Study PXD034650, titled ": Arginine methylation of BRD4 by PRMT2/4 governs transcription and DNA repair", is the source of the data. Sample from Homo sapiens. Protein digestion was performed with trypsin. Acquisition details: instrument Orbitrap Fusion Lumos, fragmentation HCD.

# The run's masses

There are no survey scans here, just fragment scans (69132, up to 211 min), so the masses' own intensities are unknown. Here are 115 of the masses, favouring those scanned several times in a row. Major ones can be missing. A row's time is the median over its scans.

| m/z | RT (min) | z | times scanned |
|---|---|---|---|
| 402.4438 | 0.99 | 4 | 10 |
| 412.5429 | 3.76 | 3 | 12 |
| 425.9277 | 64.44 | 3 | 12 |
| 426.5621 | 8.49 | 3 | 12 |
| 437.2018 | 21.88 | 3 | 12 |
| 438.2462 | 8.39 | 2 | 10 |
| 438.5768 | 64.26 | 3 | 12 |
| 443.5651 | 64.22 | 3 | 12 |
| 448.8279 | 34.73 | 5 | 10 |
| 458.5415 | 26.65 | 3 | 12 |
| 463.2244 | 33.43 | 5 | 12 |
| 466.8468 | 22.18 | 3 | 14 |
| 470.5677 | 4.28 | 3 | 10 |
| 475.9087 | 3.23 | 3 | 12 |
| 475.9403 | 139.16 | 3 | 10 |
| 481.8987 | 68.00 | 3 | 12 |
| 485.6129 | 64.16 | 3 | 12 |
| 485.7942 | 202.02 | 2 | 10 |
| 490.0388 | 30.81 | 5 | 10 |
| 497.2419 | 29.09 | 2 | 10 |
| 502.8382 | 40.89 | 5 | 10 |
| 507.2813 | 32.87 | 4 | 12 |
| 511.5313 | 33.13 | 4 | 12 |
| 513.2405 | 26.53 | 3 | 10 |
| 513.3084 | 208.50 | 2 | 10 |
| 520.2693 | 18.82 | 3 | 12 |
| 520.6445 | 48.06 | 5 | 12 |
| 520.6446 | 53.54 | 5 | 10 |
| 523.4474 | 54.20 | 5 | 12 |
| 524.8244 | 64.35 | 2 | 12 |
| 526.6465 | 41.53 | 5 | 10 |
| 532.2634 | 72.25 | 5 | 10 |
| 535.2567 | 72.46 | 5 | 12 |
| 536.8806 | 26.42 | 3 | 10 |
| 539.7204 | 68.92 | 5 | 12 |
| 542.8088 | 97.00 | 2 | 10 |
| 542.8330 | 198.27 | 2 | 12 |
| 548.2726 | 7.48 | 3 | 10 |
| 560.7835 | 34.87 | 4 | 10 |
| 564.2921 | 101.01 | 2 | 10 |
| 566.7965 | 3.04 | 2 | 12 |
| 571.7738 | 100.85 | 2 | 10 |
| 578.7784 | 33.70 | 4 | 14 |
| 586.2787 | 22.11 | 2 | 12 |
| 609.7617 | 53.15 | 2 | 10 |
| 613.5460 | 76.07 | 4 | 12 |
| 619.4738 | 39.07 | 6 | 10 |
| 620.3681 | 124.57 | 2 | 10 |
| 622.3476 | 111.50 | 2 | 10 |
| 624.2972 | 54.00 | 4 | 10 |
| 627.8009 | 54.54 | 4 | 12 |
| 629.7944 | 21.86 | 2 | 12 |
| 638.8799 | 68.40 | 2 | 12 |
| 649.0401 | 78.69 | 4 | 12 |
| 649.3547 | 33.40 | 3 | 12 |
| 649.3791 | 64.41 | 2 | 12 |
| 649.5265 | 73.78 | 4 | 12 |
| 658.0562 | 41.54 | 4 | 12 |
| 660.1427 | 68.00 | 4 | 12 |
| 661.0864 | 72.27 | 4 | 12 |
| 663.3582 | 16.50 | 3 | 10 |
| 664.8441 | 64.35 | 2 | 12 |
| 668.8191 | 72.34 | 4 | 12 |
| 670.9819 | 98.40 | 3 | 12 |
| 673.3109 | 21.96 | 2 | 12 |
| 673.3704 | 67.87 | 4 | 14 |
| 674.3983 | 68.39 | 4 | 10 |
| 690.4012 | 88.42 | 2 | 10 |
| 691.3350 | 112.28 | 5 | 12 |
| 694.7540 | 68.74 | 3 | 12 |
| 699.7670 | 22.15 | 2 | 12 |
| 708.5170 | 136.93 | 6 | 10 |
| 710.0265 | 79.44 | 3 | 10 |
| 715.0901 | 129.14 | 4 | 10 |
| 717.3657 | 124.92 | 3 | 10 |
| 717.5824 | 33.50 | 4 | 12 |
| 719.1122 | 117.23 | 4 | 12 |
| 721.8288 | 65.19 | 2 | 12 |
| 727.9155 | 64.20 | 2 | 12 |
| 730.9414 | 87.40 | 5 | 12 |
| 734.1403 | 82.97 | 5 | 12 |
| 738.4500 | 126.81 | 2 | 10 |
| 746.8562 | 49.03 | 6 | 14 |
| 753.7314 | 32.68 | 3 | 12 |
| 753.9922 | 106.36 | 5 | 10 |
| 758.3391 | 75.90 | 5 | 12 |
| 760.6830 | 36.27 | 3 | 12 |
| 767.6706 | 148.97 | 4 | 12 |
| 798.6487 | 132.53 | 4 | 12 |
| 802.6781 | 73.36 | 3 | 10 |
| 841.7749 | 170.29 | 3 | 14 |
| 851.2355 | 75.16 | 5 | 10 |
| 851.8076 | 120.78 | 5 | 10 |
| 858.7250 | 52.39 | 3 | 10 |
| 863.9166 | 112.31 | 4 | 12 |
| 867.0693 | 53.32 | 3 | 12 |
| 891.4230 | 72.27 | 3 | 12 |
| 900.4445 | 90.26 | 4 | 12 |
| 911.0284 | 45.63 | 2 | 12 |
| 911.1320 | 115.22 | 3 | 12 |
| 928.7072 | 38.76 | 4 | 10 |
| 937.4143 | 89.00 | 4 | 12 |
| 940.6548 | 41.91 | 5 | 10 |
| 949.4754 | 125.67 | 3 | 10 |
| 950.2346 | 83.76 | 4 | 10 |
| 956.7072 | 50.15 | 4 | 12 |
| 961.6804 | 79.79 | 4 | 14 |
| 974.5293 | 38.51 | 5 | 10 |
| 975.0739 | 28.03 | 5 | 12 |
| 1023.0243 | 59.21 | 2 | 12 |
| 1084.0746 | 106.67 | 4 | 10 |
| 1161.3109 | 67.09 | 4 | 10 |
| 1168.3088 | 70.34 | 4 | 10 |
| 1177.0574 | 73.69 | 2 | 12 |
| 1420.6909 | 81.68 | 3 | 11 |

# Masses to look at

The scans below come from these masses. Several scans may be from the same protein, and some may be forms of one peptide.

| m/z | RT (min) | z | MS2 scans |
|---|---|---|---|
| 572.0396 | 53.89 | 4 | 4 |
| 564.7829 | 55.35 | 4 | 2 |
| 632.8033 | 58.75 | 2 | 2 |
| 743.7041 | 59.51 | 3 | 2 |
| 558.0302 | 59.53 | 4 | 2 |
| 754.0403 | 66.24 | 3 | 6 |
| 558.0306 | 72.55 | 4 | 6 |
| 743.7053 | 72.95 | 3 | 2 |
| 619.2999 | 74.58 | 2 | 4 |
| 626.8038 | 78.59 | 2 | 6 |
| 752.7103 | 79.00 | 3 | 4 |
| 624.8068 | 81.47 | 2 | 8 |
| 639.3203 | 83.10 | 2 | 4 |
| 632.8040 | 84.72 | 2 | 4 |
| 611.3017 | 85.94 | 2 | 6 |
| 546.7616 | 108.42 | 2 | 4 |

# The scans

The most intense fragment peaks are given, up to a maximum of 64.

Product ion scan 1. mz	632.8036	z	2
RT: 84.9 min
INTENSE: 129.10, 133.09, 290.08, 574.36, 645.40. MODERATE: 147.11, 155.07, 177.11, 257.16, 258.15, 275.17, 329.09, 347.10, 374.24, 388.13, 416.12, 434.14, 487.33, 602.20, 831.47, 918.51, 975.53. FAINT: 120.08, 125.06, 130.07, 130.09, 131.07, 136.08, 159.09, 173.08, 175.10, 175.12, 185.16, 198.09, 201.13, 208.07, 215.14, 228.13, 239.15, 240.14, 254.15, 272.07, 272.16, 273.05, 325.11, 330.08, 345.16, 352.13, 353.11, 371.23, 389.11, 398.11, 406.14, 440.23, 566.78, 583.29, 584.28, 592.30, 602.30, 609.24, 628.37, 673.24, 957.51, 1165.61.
Call: (+27.99)-NM(+15.99)GSWASLVQK
Assignment confidence: 0.90
Alternative assignments: nothing close
Protein: Bromodomain-containing protein 4 (BRD4, O60885)
Matched peaks: y(1) at 147.11, y(2) at 275.17, y(3) at 374.24, y(4) at 487.33, y(5) at 574.36, y(6) at 645.40, y(7) at 831.47, y(8) at 918.51, y(9) at 975.53, b(2) at 290.08, b(3) at 347.10, b(4) at 434.14, y(1)-H2O at 129.10, y(1)-NH3 at 130.09, y(2)-H2O at 257.16, y(2)-NH3 at 258.15, y(6)-NH3 at 628.37, y(9)-H2O at 957.51, b(2)-H2O at 272.07, b(2)-NH3 at 273.05, b(3)-H2O at 329.09, b(3)-NH3 at 330.08, b(4)-H2O at 416.12, b(5)-H2O at 602.20, b(6)-H2O at 673.24, int SL at 201.13, int VQ at 228.13, int ASL-H2O at 254.15, int ASL at 272.16, int SWA at 345.16, int ASLV at 371.23, immonium W at 159.09

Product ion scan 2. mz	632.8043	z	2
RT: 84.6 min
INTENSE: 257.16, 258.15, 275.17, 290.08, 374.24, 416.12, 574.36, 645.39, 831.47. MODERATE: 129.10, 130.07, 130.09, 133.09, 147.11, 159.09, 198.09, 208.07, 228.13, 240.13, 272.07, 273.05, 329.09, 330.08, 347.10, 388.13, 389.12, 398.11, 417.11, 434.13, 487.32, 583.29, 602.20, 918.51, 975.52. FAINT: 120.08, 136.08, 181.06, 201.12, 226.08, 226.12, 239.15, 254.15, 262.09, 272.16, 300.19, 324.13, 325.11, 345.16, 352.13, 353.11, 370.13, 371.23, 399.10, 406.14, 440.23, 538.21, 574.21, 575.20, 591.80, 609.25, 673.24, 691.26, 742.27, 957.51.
Same precursor as scan 1 and at about the same time. Shared peaks include scan 1's y(2), y(3), y(4), y(5), y(6), y(7), y(8) and y(9).
Call: (+27.99)-NM(+15.99)GSWASLVQK
Assignment confidence: 0.90
Alternative assignments: nothing close
Protein: Bromodomain-containing protein 4 (BRD4, O60885)
Matched peaks: y(1) at 147.11, y(2) at 275.17, y(3) at 374.24, y(4) at 487.32, y(5) at 574.36, y(6) at 645.39, y(7) at 831.47, y(8) at 918.51, y(9) at 975.52, b(2) at 290.08, b(3) at 347.10, b(4) at 434.13, b(6) at 691.26, y(1)-H2O at 129.10, y(1)-NH3 at 130.09, y(2)-H2O at 257.16, y(2)-NH3 at 258.15, y(9)-H2O at 957.51, b(2)-CH4SO at 226.08, b(2)-H2O at 272.07, b(2)-NH3 at 273.05, b(3)-H2O at 329.09, b(3)-NH3 at 330.08, b(4)-H2O at 416.12, b(4)-NH3 at 417.11, b(5)-H2O at 602.20, b(6)-H2O at 673.24, a(2) at 262.09, a(4) at 406.14, int SL at 201.12, int VQ at 228.13, int ASL-H2O at 254.15, int ASL at 272.16, int SLV at 300.19, int SWA at 345.16, int ASLV at 371.23, immonium W at 159.09

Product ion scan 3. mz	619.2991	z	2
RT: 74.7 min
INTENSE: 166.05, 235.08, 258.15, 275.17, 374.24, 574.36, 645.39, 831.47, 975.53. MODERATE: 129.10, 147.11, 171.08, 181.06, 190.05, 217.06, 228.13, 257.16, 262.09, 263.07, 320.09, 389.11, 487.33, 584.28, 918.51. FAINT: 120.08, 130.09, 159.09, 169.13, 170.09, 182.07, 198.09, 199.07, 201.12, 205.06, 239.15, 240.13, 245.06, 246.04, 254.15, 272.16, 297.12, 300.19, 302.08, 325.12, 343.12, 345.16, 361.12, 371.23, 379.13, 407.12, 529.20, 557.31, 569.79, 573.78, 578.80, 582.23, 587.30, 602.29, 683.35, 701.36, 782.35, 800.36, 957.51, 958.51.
Relative to scan 1, the neutral mass is about 27.01 Da lighter. Recurring here: scan 1's y(2), y(3), y(4), y(5), y(6), y(7), y(8) and y(9). Moved by the same mass: scan 1's b(2) to 263.07, b(3) to 320.09, b(4) to 407.12.
Call: N(+0.98)M(+15.99)GSWASLVQK
Assignment confidence: 0.99
Alternative assignments: nothing close
Protein: Bromodomain-containing protein 4 (BRD4, O60885)
Matched peaks: y(1) at 147.11, y(2) at 275.17, y(3) at 374.24, y(4) at 487.33, y(5) at 574.36, y(6) at 645.39, y(7) at 831.47, y(8) at 918.51, y(9) at 975.53, b(2) at 263.07, b(3) at 320.09, b(4) at 407.12, y(1)-H2O at 129.10, y(1)-NH3 at 130.09, y(2)-H2O at 257.16, y(2)-NH3 at 258.15, y(9)-H2O at 957.51, y(9)-NH3 at 958.51, b(2)-CH4SO at 199.07, b(2)-H2O at 245.06, b(2)-NH3 at 246.04, b(3)-H2O at 302.08, b(4)-CH4SO at 343.12, b(4)-H2O at 389.11, b(8)-CH4SO at 800.36, a(2) at 235.08, a(4) at 379.13, prec-CH4SO 2+ at 587.30, int SL at 201.12, int M(+15.99)G at 205.06, int VQ at 228.13, int ASL-H2O at 254.15, int ASL at 272.16, int SLV at 300.19, int SWA at 345.16, int ASLV at 371.23, immonium W at 159.09

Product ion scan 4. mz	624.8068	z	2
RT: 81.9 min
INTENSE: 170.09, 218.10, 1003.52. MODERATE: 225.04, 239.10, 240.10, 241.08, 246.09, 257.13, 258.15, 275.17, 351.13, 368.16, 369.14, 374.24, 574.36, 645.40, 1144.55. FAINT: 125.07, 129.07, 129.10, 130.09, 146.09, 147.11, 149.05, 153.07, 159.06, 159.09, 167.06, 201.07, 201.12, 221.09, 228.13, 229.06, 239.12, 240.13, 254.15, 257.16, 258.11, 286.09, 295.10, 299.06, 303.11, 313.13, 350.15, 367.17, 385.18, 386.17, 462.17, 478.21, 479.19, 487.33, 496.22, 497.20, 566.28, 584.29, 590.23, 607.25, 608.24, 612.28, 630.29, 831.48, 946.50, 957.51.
Against scan 1, the neutral mass is about 15.99 Da lighter. The peaks in common include scan 1's y(1), y(2), y(3), y(4), y(5), y(6) and y(7).
Call: NMGS(+27.99)WASLVQK
Assignment confidence: 0.90
Alternative assignments: nothing close
Protein: Bromodomain-containing protein 4 (BRD4, O60885)
Matched peaks: y(1) at 147.11, y(2) at 275.17, y(3) at 374.24, y(4) at 487.33, y(5) at 574.36, y(6) at 645.40, y(7) at 831.48, y(8) at 946.50, y(9) at 1003.52, b(2) at 246.09, b(3) at 303.11, y(1)-H2O at 129.10, y(1)-NH3 at 130.09, y(2)-H2O at 257.16, y(2)-NH3 at 258.15, b(2)-NH3 at 229.06, b(3)-NH3 at 286.09, a(2) at 218.10, immonium W at 159.09

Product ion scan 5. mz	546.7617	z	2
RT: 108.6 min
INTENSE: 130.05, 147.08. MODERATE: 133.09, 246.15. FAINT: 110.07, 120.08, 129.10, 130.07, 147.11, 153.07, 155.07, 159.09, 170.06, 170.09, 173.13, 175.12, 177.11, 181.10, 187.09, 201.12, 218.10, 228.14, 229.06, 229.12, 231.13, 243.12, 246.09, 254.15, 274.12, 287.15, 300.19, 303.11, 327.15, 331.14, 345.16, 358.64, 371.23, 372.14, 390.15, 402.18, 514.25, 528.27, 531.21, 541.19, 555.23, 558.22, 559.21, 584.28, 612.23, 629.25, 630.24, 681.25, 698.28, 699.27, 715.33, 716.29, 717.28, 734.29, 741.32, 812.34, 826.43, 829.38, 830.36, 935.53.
Call: NMGSWASLVQ
Assignment confidence: 0.99
Alternative assignments: nothing close
Protein: Bromodomain-containing protein 4 (BRD4, O60885)
Matched peaks: y(1) at 147.08, y(2) at 246.15, b(2) at 246.09, b(3) at 303.11, b(4) at 390.15, b(7) at 734.29, y(1)-NH3 at 130.05, y(2)-H2O at 228.14, y(2)-NH3 at 229.12, b(2)-NH3 at 229.06, b(4)-H2O at 372.14, b(5)-H2O at 558.22, b(6)-H2O at 629.25, b(6)-NH3 at 630.24, b(7)-H2O at 716.29, b(8)-H2O at 829.38, a(2) at 218.10, int SL-CO at 173.13, int SL at 201.12, int SW at 274.12, int SLV at 300.19, int GSW at 331.14, int ASLV at 371.23, int GSWA at 402.18, immonium W at 159.09

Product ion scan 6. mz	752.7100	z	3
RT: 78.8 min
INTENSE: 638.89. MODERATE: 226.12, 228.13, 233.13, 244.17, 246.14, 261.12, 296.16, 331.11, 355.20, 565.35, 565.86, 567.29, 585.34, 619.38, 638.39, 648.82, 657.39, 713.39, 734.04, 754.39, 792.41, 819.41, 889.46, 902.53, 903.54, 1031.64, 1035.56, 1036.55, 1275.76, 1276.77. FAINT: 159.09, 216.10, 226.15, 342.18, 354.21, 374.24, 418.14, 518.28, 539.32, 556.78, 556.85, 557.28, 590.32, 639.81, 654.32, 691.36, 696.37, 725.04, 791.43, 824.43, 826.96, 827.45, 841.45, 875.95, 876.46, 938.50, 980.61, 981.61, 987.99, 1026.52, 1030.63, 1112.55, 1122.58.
Call: (+27.99)-NMGSWASLVQKHPTTPSSTAK
Assignment confidence: 0.40
Alternative assignments: something else (0.60)
Protein: Bromodomain-containing protein 4 (BRD4, O60885), if the peptide is right
Matched peaks: y(7) at 691.36, y(8) at 792.41, y(9) at 889.46, y(10) at 1026.52, y(15) 2+ at 791.43, y(16) 2+ at 826.96, b(3) at 331.11, b(4) at 418.14, immonium W at 159.09

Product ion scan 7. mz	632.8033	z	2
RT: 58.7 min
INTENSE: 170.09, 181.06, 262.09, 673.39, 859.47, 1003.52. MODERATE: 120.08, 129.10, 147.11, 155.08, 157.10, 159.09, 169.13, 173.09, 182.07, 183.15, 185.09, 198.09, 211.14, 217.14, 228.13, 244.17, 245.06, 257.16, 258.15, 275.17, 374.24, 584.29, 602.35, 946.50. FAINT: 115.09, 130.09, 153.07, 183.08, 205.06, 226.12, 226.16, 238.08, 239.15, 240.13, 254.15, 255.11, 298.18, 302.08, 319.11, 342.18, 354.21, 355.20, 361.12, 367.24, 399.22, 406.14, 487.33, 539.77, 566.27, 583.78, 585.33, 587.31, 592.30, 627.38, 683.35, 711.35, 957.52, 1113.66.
The same precursor as scan 1, but 26 min earlier. A modification may sit on another residue here, which would move the fragments between the two sites. The peaks in common include scan 1's y(1), y(2), y(3) and y(4).
Call: NM(+15.99)GSWAS(+27.99)LVQK
Assignment confidence: 0.90
Alternative assignments: nothing close
Protein: Bromodomain-containing protein 4 (BRD4, O60885)
Matched peaks: y(1) at 147.11, y(2) at 275.17, y(3) at 374.24, y(4) at 487.33, y(5) at 602.35, y(6) at 673.39, y(7) at 859.47, y(8) at 946.50, y(9) at 1003.52, b(2) at 262.09, b(3) at 319.11, b(4) at 406.14, y(1)-H2O at 129.10, y(1)-NH3 at 130.09, y(2)-H2O at 257.16, y(2)-NH3 at 258.15, y(5)-NH3 at 585.33, b(2)-CH4SO at 198.09, b(2)-NH3 at 245.06, b(3)-CH4SO at 255.11, b(3)-NH3 at 302.08, int M(+15.99)G at 205.06, int VQ at 228.13, int AS(+27.99)LV at 399.22, immonium W at 159.09

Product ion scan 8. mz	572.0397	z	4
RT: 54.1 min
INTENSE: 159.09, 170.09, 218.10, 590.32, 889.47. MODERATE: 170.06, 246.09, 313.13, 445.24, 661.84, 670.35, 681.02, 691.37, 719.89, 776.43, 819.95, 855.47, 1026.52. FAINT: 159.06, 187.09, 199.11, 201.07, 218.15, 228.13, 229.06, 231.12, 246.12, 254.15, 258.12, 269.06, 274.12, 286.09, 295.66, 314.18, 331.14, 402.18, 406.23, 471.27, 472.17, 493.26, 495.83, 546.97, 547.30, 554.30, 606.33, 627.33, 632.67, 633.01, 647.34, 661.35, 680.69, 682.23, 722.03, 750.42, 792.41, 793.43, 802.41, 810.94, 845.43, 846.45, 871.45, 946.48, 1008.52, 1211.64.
Call: NMGSWASLVQK(+57.02)HPTTPSSTAK
Assignment confidence: 0.90
Alternative assignments: nothing close
Protein: Bromodomain-containing protein 4 (BRD4, O60885)
Matched peaks: y(2) at 218.15, y(4) at 406.23, y(5) at 493.26, y(6) at 590.32, y(6) 2+ at 295.66, y(7) at 691.37, y(8) at 792.41, y(9) at 889.47, y(9) 2+ at 445.24, y(10) at 1026.52, y(11) at 1211.64, y(11) 2+ at 606.33, y(12) 2+ at 670.35, y(13) 2+ at 719.89, y(14) 2+ at 776.43, y(15) 2+ at 819.95, y(15) 3+ at 546.97, y(16) 2+ at 855.47, y(17) 3+ at 632.67, y(19) 3+ at 680.69, b(2) at 246.09, y(9)-H2O at 871.45, y(10)-H2O at 1008.52, y(12)-H2O 2+ at 661.35, y(12)-NH3 2+ at 661.84, y(15)-H2O 2+ at 810.94, b(2)-NH3 at 229.06, b(3)-NH3 at 286.09, a(2) at 218.10, int PT at 199.11, int VQ at 228.13, int SW-CO at 246.12, int WA at 258.12, int SW at 274.12, int GSW-H2O at 313.13, int QK(+57.02) at 314.18, int GSW at 331.14, int GSWA at 402.18, immonium W at 159.09, y(15) 3+ M+1 at 547.30, y(17) 3+ M+1 at 633.01, y(19) 3+ M+1 at 681.02

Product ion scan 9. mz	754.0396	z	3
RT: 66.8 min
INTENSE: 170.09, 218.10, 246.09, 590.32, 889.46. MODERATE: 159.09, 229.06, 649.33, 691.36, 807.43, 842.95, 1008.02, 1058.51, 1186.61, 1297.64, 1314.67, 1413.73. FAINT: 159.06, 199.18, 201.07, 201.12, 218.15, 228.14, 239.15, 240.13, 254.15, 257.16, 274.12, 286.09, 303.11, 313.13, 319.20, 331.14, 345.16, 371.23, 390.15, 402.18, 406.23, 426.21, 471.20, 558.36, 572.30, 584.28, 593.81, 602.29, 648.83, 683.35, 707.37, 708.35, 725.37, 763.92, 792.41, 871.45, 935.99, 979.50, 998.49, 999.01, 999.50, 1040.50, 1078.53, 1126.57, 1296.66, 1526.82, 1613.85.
Call: unassigned

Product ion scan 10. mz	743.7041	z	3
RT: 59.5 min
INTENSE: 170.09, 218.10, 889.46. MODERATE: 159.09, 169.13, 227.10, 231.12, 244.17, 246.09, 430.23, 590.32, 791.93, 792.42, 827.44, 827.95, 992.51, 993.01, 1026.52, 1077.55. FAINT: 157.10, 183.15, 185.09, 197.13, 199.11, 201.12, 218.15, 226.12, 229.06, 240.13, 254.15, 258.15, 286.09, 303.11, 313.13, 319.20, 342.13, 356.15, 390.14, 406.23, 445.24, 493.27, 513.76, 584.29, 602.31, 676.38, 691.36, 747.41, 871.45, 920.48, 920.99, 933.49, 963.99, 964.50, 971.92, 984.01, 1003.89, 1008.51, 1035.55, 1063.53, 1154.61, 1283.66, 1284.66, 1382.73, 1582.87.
Compared with scan 8, this peptide measures about 56.04 Da lighter. Recurring here: scan 8's y(2), y(4), y(5), y(6), y(7), y(9), y(9) 2+ and y(10). Shifted by that mass, divided by the ion's charge: that scan's y(15) 2+ to 791.93, y(16) 2+ to 827.44.
Call: NMGSWASLVQ(+0.98)KHPTTPSSTAK
Assignment confidence: 0.98
Alternative assignments: nothing close
Protein: Bromodomain-containing protein 4 (BRD4, O60885)
Matched peaks: y(2) at 218.15, y(3) at 319.20, y(4) at 406.23, y(5) at 493.27, y(6) at 590.32, y(7) at 691.36, y(9) at 889.46, y(9) 2+ at 445.24, y(10) at 1026.52, y(10) 2+ at 513.76, y(11) at 1154.61, y(12) at 1283.66, y(13) at 1382.73, y(15) 2+ at 791.93, y(16) 2+ at 827.44, y(17) 2+ at 920.48, y(19) 2+ at 992.51, b(2) at 246.09, b(3) at 303.11, b(4) at 390.14, y(2)-NH3 at 201.12, y(9)-H2O at 871.45, y(10)-H2O at 1008.51, b(2)-NH3 at 229.06, b(3)-NH3 at 286.09, a(2) at 218.10, int PS-CO at 157.10, int PS at 185.09, int PT at 199.11, int Q(+0.98)K at 258.15, immonium W at 159.09, y(16) 2+ M+1 at 827.95, y(17) 2+ M+1 at 920.99, y(19) 2+ M+1 at 993.01, y(12) M+1 at 1284.66

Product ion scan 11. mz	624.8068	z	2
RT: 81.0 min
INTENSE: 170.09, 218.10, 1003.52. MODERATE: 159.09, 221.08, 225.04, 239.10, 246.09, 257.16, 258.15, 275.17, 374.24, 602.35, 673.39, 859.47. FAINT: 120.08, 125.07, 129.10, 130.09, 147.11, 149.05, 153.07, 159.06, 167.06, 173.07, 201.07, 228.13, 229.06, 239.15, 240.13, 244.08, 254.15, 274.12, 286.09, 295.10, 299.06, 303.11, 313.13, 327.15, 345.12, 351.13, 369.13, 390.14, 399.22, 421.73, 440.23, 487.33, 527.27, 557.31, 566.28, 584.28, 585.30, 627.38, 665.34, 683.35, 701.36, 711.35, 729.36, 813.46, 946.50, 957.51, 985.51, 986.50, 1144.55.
The same precursor as scan 4. A modification may sit on another residue here, which would move the fragments between the two sites. Shared peaks include that scan's b(2), b(3), y(1), y(2), y(3), y(4), y(8) and y(9).
Call: NMGSWAS(+27.99)LVQK
Assignment confidence: 0.90
Alternative assignments: nothing close
Protein: Bromodomain-containing protein 4 (BRD4, O60885)
Matched peaks: y(1) at 147.11, y(2) at 275.17, y(3) at 374.24, y(4) at 487.33, y(5) at 602.35, y(6) at 673.39, y(7) at 859.47, y(8) at 946.50, y(9) at 1003.52, b(2) at 246.09, b(3) at 303.11, b(4) at 390.14, y(1)-H2O at 129.10, y(1)-NH3 at 130.09, y(2)-H2O at 257.16, y(2)-NH3 at 258.15, y(7)-NH3 2+ at 421.73, y(9)-H2O at 985.51, y(9)-NH3 at 986.50, b(2)-NH3 at 229.06, b(3)-NH3 at 286.09, a(2) at 218.10, int VQ at 228.13, int SW at 274.12, int AS(+27.99)LV at 399.22, immonium W at 159.09

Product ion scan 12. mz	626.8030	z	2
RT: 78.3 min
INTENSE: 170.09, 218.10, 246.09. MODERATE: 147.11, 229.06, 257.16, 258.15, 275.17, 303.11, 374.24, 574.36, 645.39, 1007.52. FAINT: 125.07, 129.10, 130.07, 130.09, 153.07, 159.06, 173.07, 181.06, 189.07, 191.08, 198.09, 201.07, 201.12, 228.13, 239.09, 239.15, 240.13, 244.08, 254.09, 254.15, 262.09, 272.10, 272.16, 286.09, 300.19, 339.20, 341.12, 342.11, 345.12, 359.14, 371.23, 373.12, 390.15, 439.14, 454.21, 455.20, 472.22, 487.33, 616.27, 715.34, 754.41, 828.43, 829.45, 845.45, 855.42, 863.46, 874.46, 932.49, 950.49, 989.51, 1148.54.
Relative to scan 4, the neutral mass is about 3.99 Da heavier. Shared peaks include that scan's b(2), b(3), y(1), y(2), y(3), y(4), y(5) and y(6). Moved by the same mass: that scan's y(8) to 950.49, y(9) to 1007.52.
Call: NMGSW(+31.99)ASLVQK
Assignment confidence: 0.90
Alternative assignments: nothing close
Protein: Bromodomain-containing protein 4 (BRD4, O60885)
Matched peaks: y(1) at 147.11, y(2) at 275.17, y(3) at 374.24, y(4) at 487.33, y(5) at 574.36, y(6) at 645.39, y(7) at 863.46, y(8) at 950.49, y(9) at 1007.52, b(2) at 246.09, b(3) at 303.11, b(4) at 390.15, y(1)-H2O at 129.10, y(1)-NH3 at 130.09, y(2)-H2O at 257.16, y(2)-NH3 at 258.15, y(7)-H2O at 845.45, y(8)-H2O at 932.49, y(9)-H2O at 989.51, b(2)-NH3 at 229.06, b(3)-NH3 at 286.09, b(4)-NH3 at 373.12, a(2) at 218.10, int MG at 189.07, int SL at 201.12, int VQ at 228.13, int ASL-H2O at 254.15, int ASL at 272.16, int SLV at 300.19, int ASLV at 371.23

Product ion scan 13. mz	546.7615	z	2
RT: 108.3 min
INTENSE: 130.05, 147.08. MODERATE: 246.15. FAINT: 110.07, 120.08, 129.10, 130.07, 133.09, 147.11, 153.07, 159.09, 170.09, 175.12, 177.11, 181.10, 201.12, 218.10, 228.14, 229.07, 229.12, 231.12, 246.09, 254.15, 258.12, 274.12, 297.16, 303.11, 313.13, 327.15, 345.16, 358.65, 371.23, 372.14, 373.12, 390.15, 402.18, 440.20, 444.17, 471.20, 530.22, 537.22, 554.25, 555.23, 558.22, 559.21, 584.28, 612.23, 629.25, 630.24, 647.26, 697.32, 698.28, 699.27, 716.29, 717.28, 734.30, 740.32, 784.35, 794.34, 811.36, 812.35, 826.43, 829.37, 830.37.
Same precursor as scan 5 and at about the same time. The peaks in common include that scan's b(2), b(3), b(4), b(7), y(1) and y(2).
Call: NMGSWASLVQ
Assignment confidence: 0.99
Alternative assignments: nothing close
Protein: Bromodomain-containing protein 4 (BRD4, O60885)
Matched peaks: y(1) at 147.08, y(2) at 246.15, b(2) at 246.09, b(3) at 303.11, b(4) at 390.15, b(6) at 647.26, b(7) at 734.30, y(1)-NH3 at 130.05, y(2)-H2O at 228.14, y(2)-NH3 at 229.12, b(2)-NH3 at 229.07, b(4)-H2O at 372.14, b(4)-NH3 at 373.12, b(5)-H2O at 558.22, b(6)-H2O at 629.25, b(6)-NH3 at 630.24, b(7)-H2O at 716.29, b(7)-NH3 at 717.28, b(8)-H2O at 829.37, a(2) at 218.10, int SL at 201.12, int WA at 258.12, int SW at 274.12, int SWA-H2O at 327.15, int SWA at 345.16, int ASLV at 371.23, int GSWA at 402.18, immonium W at 159.09

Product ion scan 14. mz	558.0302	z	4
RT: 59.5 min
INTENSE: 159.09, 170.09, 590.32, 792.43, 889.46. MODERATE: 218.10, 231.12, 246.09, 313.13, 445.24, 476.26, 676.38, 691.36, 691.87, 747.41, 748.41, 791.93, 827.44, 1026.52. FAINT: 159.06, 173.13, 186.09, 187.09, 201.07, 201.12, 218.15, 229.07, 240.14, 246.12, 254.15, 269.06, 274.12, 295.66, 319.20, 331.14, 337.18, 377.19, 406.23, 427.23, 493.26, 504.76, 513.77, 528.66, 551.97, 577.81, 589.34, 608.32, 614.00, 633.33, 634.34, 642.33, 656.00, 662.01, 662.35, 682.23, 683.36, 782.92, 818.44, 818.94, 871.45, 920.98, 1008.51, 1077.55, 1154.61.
Same neutral mass as scan 10, in a different charge state and at about the same time. Shared peaks include that scan's y(7), y(9), y(9) 2+, y(10), y(10) 2+, y(11), y(15) 2+ and y(16) 2+.
Call: NMGSWASLVQ(+0.98)KHPTTPSSTAK
Assignment confidence: 0.98
Alternative assignments: nothing close
Protein: Bromodomain-containing protein 4 (BRD4, O60885)
Matched peaks: y(2) at 218.15, y(3) at 319.20, y(4) at 406.23, y(5) at 493.26, y(6) at 590.32, y(6) 2+ at 295.66, y(7) at 691.36, y(9) at 889.46, y(9) 2+ at 445.24, y(10) at 1026.52, y(10) 2+ at 513.77, y(11) at 1154.61, y(11) 2+ at 577.81, y(12) 2+ at 642.33, y(13) 2+ at 691.87, y(14) 2+ at 748.41, y(15) 2+ at 791.93, y(16) 2+ at 827.44, y(16) 3+ at 551.97, y(17) 3+ at 614.00, y(19) 3+ at 662.01, b(2) at 246.09, y(2)-NH3 at 201.12, y(7)-H2O 2+ at 337.18, y(9)-H2O at 871.45, y(10)-H2O at 1008.51, y(10)-H2O 2+ at 504.76, y(12)-H2O 2+ at 633.33, y(15)-H2O 2+ at 782.92, y(16)-H2O 2+ at 818.44, y(16)-NH3 2+ at 818.94, b(2)-NH3 at 229.07, a(2) at 218.10, int SW-CO at 246.12, int SW at 274.12, int GSW-H2O at 313.13, int GSW at 331.14, immonium W at 159.09, y(19) 3+ M+1 at 662.35, y(15) 2+ M+1 at 792.43

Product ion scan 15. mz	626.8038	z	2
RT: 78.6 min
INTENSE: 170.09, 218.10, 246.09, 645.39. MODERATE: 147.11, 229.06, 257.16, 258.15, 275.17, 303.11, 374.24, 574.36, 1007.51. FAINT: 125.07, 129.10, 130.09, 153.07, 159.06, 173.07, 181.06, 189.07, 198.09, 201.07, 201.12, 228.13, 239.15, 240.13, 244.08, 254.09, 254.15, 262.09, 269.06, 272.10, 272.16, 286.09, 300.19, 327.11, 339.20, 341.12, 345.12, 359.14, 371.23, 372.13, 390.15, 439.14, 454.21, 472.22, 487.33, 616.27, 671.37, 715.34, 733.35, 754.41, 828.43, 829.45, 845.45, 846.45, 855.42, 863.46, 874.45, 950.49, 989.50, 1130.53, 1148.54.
The same precursor as scan 12 and at about the same time. The peaks in common include that scan's y(2), y(3), y(4), y(5), y(6), y(7), y(8) and y(9).
Call: NMGSW(+31.99)ASLVQK
Assignment confidence: 0.90
Alternative assignments: nothing close
Protein: Bromodomain-containing protein 4 (BRD4, O60885)
Matched peaks: y(1) at 147.11, y(2) at 275.17, y(3) at 374.24, y(4) at 487.33, y(5) at 574.36, y(6) at 645.39, y(7) at 863.46, y(8) at 950.49, y(9) at 1007.51, b(2) at 246.09, b(3) at 303.11, b(4) at 390.15, y(1)-H2O at 129.10, y(1)-NH3 at 130.09, y(2)-H2O at 257.16, y(2)-NH3 at 258.15, y(7)-H2O at 845.45, y(9)-H2O at 989.50, b(2)-NH3 at 229.06, b(3)-NH3 at 286.09, b(4)-H2O at 372.13, a(2) at 218.10, int MG at 189.07, int SL at 201.12, int VQ at 228.13, int ASL-H2O at 254.15, int ASL at 272.16, int SLV at 300.19, int ASLV at 371.23

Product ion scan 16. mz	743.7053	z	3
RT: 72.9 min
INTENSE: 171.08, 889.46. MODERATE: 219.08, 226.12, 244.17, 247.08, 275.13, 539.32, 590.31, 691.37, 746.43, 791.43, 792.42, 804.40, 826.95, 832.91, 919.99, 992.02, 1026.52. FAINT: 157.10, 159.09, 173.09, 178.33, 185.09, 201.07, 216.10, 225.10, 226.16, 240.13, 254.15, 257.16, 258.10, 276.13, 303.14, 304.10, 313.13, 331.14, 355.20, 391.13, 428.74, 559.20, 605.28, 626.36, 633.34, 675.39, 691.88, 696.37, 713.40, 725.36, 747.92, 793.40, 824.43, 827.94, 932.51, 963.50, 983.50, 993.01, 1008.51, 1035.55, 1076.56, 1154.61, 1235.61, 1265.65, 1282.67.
Same neutral mass as scan 14, in a different charge state, but 13 min later. A modification may sit on another residue here, which would move the fragments between the two sites. Shared peaks include that scan's y(6), y(7), y(9), y(10) and y(11).
Call: N(+0.98)MGSWASLVQKHPTTPSSTAK
Assignment confidence: 0.98
Alternative assignments: nothing close
Protein: Bromodomain-containing protein 4 (BRD4, O60885)
Matched peaks: y(6) at 590.31, y(7) at 691.37, y(8) at 792.42, y(9) at 889.46, y(10) at 1026.52, y(11) at 1154.61, y(12) at 1282.67, y(14) 2+ at 747.92, y(15) 2+ at 791.43, y(16) 2+ at 826.95, y(17) 2+ at 919.99, y(18) 2+ at 963.50, y(19) 2+ at 992.02, b(2) at 247.08, b(3) at 304.10, b(4) at 391.13, y(10)-H2O at 1008.51, y(12)-NH3 at 1265.65, y(19)-NH3 2+ at 983.50, b(5)-H2O at 559.20, a(2) at 219.08, int PS-CO at 157.10, int TA at 173.09, int PS at 185.09, int QK at 257.16, immonium W at 159.09

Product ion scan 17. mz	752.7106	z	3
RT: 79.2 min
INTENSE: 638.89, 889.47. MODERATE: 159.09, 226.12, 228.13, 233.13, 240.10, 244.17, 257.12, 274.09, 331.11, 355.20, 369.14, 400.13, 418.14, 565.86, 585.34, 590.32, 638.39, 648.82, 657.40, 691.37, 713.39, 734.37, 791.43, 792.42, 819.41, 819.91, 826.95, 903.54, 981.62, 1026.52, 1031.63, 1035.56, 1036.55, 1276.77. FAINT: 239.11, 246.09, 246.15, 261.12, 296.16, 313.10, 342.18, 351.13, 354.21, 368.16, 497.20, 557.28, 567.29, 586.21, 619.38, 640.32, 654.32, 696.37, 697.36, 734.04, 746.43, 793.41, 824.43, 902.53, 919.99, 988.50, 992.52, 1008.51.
Compared with scan 8, this peptide measures about 29.02 Da lighter. Recurring here: scan 8's y(6), y(7), y(8), y(9) and y(10).
Call: (+27.99)-NMGSWASLVQKHPTTPSSTAK
Assignment confidence: 0.90
Alternative assignments: nothing close
Protein: Bromodomain-containing protein 4 (BRD4, O60885)
Matched peaks: y(6) at 590.32, y(7) at 691.37, y(8) at 792.42, y(9) at 889.47, y(10) at 1026.52, y(15) 2+ at 791.43, y(16) 2+ at 826.95, y(17) 2+ at 919.99, b(2) at 274.09, b(3) at 331.11, b(4) at 418.14, y(10)-H2O at 1008.51, b(3)-H2O at 313.10, b(4)-H2O at 400.13, b(5)-H2O at 586.21, a(2) at 246.09, immonium W at 159.09

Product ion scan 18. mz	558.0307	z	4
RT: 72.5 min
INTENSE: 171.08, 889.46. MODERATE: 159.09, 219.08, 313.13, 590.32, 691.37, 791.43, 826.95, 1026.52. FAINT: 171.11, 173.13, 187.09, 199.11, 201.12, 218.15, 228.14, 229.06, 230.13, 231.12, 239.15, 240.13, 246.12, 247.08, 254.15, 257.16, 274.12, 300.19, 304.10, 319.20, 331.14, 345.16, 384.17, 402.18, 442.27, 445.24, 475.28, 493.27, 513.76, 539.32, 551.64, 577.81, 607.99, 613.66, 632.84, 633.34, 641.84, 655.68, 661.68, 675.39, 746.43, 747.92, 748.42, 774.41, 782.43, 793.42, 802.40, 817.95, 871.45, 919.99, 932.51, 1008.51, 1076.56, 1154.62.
Same neutral mass as scan 16, in a different charge state and at about the same time. Shared peaks include scan 16's y(6), y(9), y(10), y(11), y(14) 2+, y(15) 2+, y(16) 2+ and y(17) 2+.
Call: N(+0.98)MGSWASLVQKHPTTPSSTAK
Assignment confidence: 0.95
Alternative assignments: nothing close
Protein: Bromodomain-containing protein 4 (BRD4, O60885)
Matched peaks: y(2) at 218.15, y(3) at 319.20, y(6) at 590.32, y(9) at 889.46, y(9) 2+ at 445.24, y(10) at 1026.52, y(10) 2+ at 513.76, y(11) at 1154.62, y(11) 2+ at 577.81, y(12) 2+ at 641.84, y(14) 2+ at 747.92, y(15) 2+ at 791.43, y(16) 2+ at 826.95, y(16) 3+ at 551.64, y(17) 2+ at 919.99, y(17) 3+ at 613.66, y(19) 3+ at 661.68, b(2) at 247.08, b(3) at 304.10, y(2)-NH3 at 201.12, y(9)-H2O at 871.45, y(10)-H2O at 1008.51, y(12)-H2O 2+ at 632.84, y(15)-H2O 2+ at 782.43, y(16)-H2O 2+ at 817.95, b(2)-H2O at 229.06, a(2) at 219.08, int PT-CO at 171.11, int PT at 199.11, int VQ at 228.14, int SW-CO at 246.12, int QK at 257.16, int SW at 274.12, int SLV at 300.19, int GSW-H2O at 313.13, int GSW at 331.14, int SWA at 345.16, int GSWA at 402.18, immonium W at 159.09, y(12)-H2O 2+ M+1 at 633.34, y(14) 2+ M+1 at 748.42

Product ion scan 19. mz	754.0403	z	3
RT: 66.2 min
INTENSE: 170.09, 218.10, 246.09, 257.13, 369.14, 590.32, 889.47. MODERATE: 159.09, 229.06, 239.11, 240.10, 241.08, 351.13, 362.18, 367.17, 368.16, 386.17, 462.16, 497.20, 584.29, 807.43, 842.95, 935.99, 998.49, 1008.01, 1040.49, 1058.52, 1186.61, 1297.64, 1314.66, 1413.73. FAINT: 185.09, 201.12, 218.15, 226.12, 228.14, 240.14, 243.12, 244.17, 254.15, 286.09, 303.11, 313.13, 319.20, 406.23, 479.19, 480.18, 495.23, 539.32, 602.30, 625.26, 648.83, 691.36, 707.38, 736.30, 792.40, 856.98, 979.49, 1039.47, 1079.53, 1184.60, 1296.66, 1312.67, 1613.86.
Call: unknown

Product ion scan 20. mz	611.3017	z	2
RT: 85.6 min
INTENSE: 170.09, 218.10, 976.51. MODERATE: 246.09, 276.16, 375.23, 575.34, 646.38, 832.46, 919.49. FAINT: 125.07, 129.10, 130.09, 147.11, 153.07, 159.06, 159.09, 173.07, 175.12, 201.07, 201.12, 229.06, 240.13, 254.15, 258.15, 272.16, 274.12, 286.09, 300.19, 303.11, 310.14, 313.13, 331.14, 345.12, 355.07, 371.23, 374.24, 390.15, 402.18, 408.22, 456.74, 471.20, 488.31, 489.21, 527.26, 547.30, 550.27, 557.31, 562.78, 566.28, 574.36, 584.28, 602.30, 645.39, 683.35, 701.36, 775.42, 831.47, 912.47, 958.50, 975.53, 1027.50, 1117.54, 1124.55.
Relative to scan 10, the neutral mass is about 1007.50 Da lighter. The peaks in common include scan 10's b(2), b(3) and b(4). Shifted by that mass: that scan's y(11) to 147.11 (y(1) here), y(12) to 276.16 (y(2) here), y(13) to 375.23 (y(3) here).
Call: NMGSWASLVQ(+0.98)K
Assignment confidence: 0.99
Alternative assignments: nothing close
Protein: Bromodomain-containing protein 4 (BRD4, O60885)
Matched peaks: y(1) at 147.11, y(2) at 276.16, y(3) at 375.23, y(4) at 488.31, y(5) at 575.34, y(6) at 646.38, y(7) at 832.46, y(8) at 919.49, y(9) at 976.51, b(2) at 246.09, b(3) at 303.11, b(4) at 390.15, y(1)-H2O at 129.10, y(1)-NH3 at 130.09, y(2)-H2O at 258.15, y(7)-NH3 2+ at 408.22, y(9)-H2O at 958.50, b(2)-NH3 at 229.06, b(3)-NH3 at 286.09, a(2) at 218.10, prec-H2O 2+ at 602.30, int SL at 201.12, int ASL-H2O at 254.15, int ASL at 272.16, int SW at 274.12, int SLV at 300.19, int GSW-H2O at 313.13, int GSW at 331.14, int ASLV at 371.23, int GSWA at 402.18, immonium W at 159.09

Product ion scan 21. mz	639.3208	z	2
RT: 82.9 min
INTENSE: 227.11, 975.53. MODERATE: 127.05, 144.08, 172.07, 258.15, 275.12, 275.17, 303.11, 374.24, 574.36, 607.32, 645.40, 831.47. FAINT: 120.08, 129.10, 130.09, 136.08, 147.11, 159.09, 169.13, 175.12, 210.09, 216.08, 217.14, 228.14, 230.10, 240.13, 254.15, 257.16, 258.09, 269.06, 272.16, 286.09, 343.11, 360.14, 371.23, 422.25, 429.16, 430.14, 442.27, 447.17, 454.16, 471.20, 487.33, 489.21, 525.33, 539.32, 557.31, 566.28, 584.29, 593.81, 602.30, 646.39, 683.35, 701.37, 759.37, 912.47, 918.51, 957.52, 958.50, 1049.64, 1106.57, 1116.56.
Relative to scan 15, this peptide measures about 25.03 Da heavier. Shared peaks include scan 15's y(1), y(2), y(3), y(4), y(5) and y(6). Shifted by that mass: that scan's y(8) to 975.53 (y(9) here).
Call: (+57.02)-NMGSWASLVQK
Assignment confidence: 0.60
Alternative assignments: NM(+57.02)GSWASLVQK (0.15); something else (0.25)
Protein: Bromodomain-containing protein 4 (BRD4, O60885), if the peptide is right
Matched peaks (best match): y(1) at 147.11, y(2) at 275.17, y(3) at 374.24, y(4) at 487.33, y(5) at 574.36, y(6) at 645.40, y(7) at 831.47, y(8) at 918.51, y(9) at 975.53, y(10) at 1106.57, b(1) at 172.07, b(2) at 303.11, b(3) at 360.14, b(4) at 447.17, y(1)-H2O at 129.10, y(1)-NH3 at 130.09, y(2)-H2O at 257.16, y(2)-NH3 at 258.15, y(9)-H2O at 957.52, y(9)-NH3 at 958.50, b(2)-NH3 at 286.09, b(3)-NH3 at 343.11, b(4)-H2O at 429.16, b(4)-NH3 at 430.14, a(1) at 144.08, a(2) at 275.12, int VQ at 228.14, int ASL-H2O at 254.15, int ASL at 272.16, int ASLV at 371.23, immonium W at 159.09

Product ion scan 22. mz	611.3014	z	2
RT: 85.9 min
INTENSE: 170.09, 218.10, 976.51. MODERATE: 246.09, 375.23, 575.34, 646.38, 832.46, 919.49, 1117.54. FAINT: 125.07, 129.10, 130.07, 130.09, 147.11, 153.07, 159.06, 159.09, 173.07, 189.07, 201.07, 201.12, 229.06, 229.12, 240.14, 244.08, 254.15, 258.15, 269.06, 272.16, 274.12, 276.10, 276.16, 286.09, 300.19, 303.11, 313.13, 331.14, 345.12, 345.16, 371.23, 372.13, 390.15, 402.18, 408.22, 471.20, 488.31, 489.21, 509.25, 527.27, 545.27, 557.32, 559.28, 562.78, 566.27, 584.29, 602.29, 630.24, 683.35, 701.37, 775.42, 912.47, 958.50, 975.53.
Same precursor as scan 20 and at about the same time. Recurring here: that scan's y(2), y(3), y(4), y(5), y(6), y(7), y(8) and y(9).
Call: NMGSWASLVQ(+0.98)K
Assignment confidence: 0.99
Alternative assignments: nothing close
Protein: Bromodomain-containing protein 4 (BRD4, O60885)
Matched peaks: y(1) at 147.11, y(2) at 276.16, y(3) at 375.23, y(4) at 488.31, y(5) at 575.34, y(6) at 646.38, y(7) at 832.46, y(8) at 919.49, y(9) at 976.51, b(2) at 246.09, b(3) at 303.11, b(4) at 390.15, y(1)-H2O at 129.10, y(1)-NH3 at 130.09, y(2)-H2O at 258.15, y(7)-NH3 2+ at 408.22, y(9)-H2O at 958.50, y(10)-H2O 2+ at 545.27, b(2)-NH3 at 229.06, b(3)-NH3 at 286.09, b(4)-H2O at 372.13, b(6)-NH3 at 630.24, a(2) at 218.10, prec-H2O 2+ at 602.29, int MG at 189.07, int SL at 201.12, int VQ(+0.98) at 229.12, int ASL-H2O at 254.15, int ASL at 272.16, int SW at 274.12, int MGS at 276.10, int SLV at 300.19, int GSW-H2O at 313.13, int GSW at 331.14, int SWA at 345.16, int ASLV at 371.23, int GSWA at 402.18, immonium W at 159.09

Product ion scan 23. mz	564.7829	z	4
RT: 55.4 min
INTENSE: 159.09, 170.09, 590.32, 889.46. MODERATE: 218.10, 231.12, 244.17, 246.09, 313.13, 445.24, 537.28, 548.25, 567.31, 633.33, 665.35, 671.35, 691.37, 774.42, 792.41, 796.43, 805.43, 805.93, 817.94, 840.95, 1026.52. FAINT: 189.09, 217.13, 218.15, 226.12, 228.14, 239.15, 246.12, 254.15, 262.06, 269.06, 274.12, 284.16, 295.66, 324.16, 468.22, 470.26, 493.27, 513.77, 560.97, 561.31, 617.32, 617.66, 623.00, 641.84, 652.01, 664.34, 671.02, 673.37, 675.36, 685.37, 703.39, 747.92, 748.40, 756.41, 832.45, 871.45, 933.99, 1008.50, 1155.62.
Same neutral mass as scan 17, at another charge, but 24 min earlier. A modification may sit on another residue here, which would move the fragments between the two sites. The peaks in common include that scan's y(6), y(7), y(8), y(9) and y(10).
Call: NMGSWAS(+27.99)LVQKHPTTPSSTAK
Assignment confidence: 0.90
Alternative assignments: nothing close
Protein: Bromodomain-containing protein 4 (BRD4, O60885)
Matched peaks: y(2) at 218.15, y(5) at 493.27, y(6) at 590.32, y(6) 2+ at 295.66, y(7) at 691.37, y(8) at 792.41, y(9) at 889.46, y(9) 2+ at 445.24, y(10) at 1026.52, y(10) 2+ at 513.77, y(12) 2+ at 641.84, y(14) 2+ at 747.92, y(15) 2+ at 805.43, y(16) 2+ at 840.95, y(16) 3+ at 560.97, y(17) 2+ at 933.99, y(17) 3+ at 623.00, y(18) 3+ at 652.01, y(19) 3+ at 671.02, b(2) at 246.09, y(9)-H2O at 871.45, y(12)-NH3 2+ at 633.33, y(15)-H2O 2+ at 796.43, y(16)-NH3 2+ at 832.45, a(2) at 218.10, int ST at 189.09, int VQ at 228.14, int SW-CO at 246.12, int SW at 274.12, immonium W at 159.09, y(15) 2+ M+1 at 805.93

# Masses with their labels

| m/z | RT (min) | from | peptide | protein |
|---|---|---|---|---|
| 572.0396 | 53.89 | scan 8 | NMGSWASLVQK(+57.02)HPTTPSSTAK | BRD4 |
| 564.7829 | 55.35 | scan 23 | NMGSWAS(+27.99)LVQKHPTTPSSTAK | BRD4 |
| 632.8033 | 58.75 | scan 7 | NM(+15.99)GSWAS(+27.99)LVQK | BRD4 |
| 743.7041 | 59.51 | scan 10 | NMGSWASLVQ(+0.98)KHPTTPSSTAK | BRD4 |
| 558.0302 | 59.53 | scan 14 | NMGSWASLVQ(+0.98)KHPTTPSSTAK | BRD4 |
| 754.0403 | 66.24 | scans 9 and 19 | unknown | - |
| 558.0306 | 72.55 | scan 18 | N(+0.98)MGSWASLVQKHPTTPSSTAK | BRD4 |
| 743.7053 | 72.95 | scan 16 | N(+0.98)MGSWASLVQKHPTTPSSTAK | BRD4 |
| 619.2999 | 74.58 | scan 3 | N(+0.98)M(+15.99)GSWASLVQK | BRD4 |
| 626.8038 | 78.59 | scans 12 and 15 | NMGSW(+31.99)ASLVQK | BRD4 |
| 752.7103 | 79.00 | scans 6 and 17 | (+27.99)-NMGSWASLVQKHPTTPSSTAK | BRD4 |
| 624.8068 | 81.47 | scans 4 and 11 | NMGS(+27.99)WASLVQK | BRD4 |
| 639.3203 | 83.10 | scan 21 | (+57.02)-NMGSWASLVQK (uncertain) | BRD4, if the peptide is right |
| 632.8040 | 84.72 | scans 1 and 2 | (+27.99)-NM(+15.99)GSWASLVQK | BRD4 |
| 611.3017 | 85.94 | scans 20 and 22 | NMGSWASLVQ(+0.98)K | BRD4 |
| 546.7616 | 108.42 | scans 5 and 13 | NMGSWASLVQ | BRD4 |

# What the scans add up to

- Scans 1, 2, 3, 4, 5, 7, 8, 10, 11, 12, 13, 14, 15, 16, 17, 18, 20, 22 and 23: 3 peptides of Bromodomain-containing protein 4 (BRD4, O60885). These scans cover residues 1198-1218 of its 1362 residues. Scans 6 and 21 may belong here too.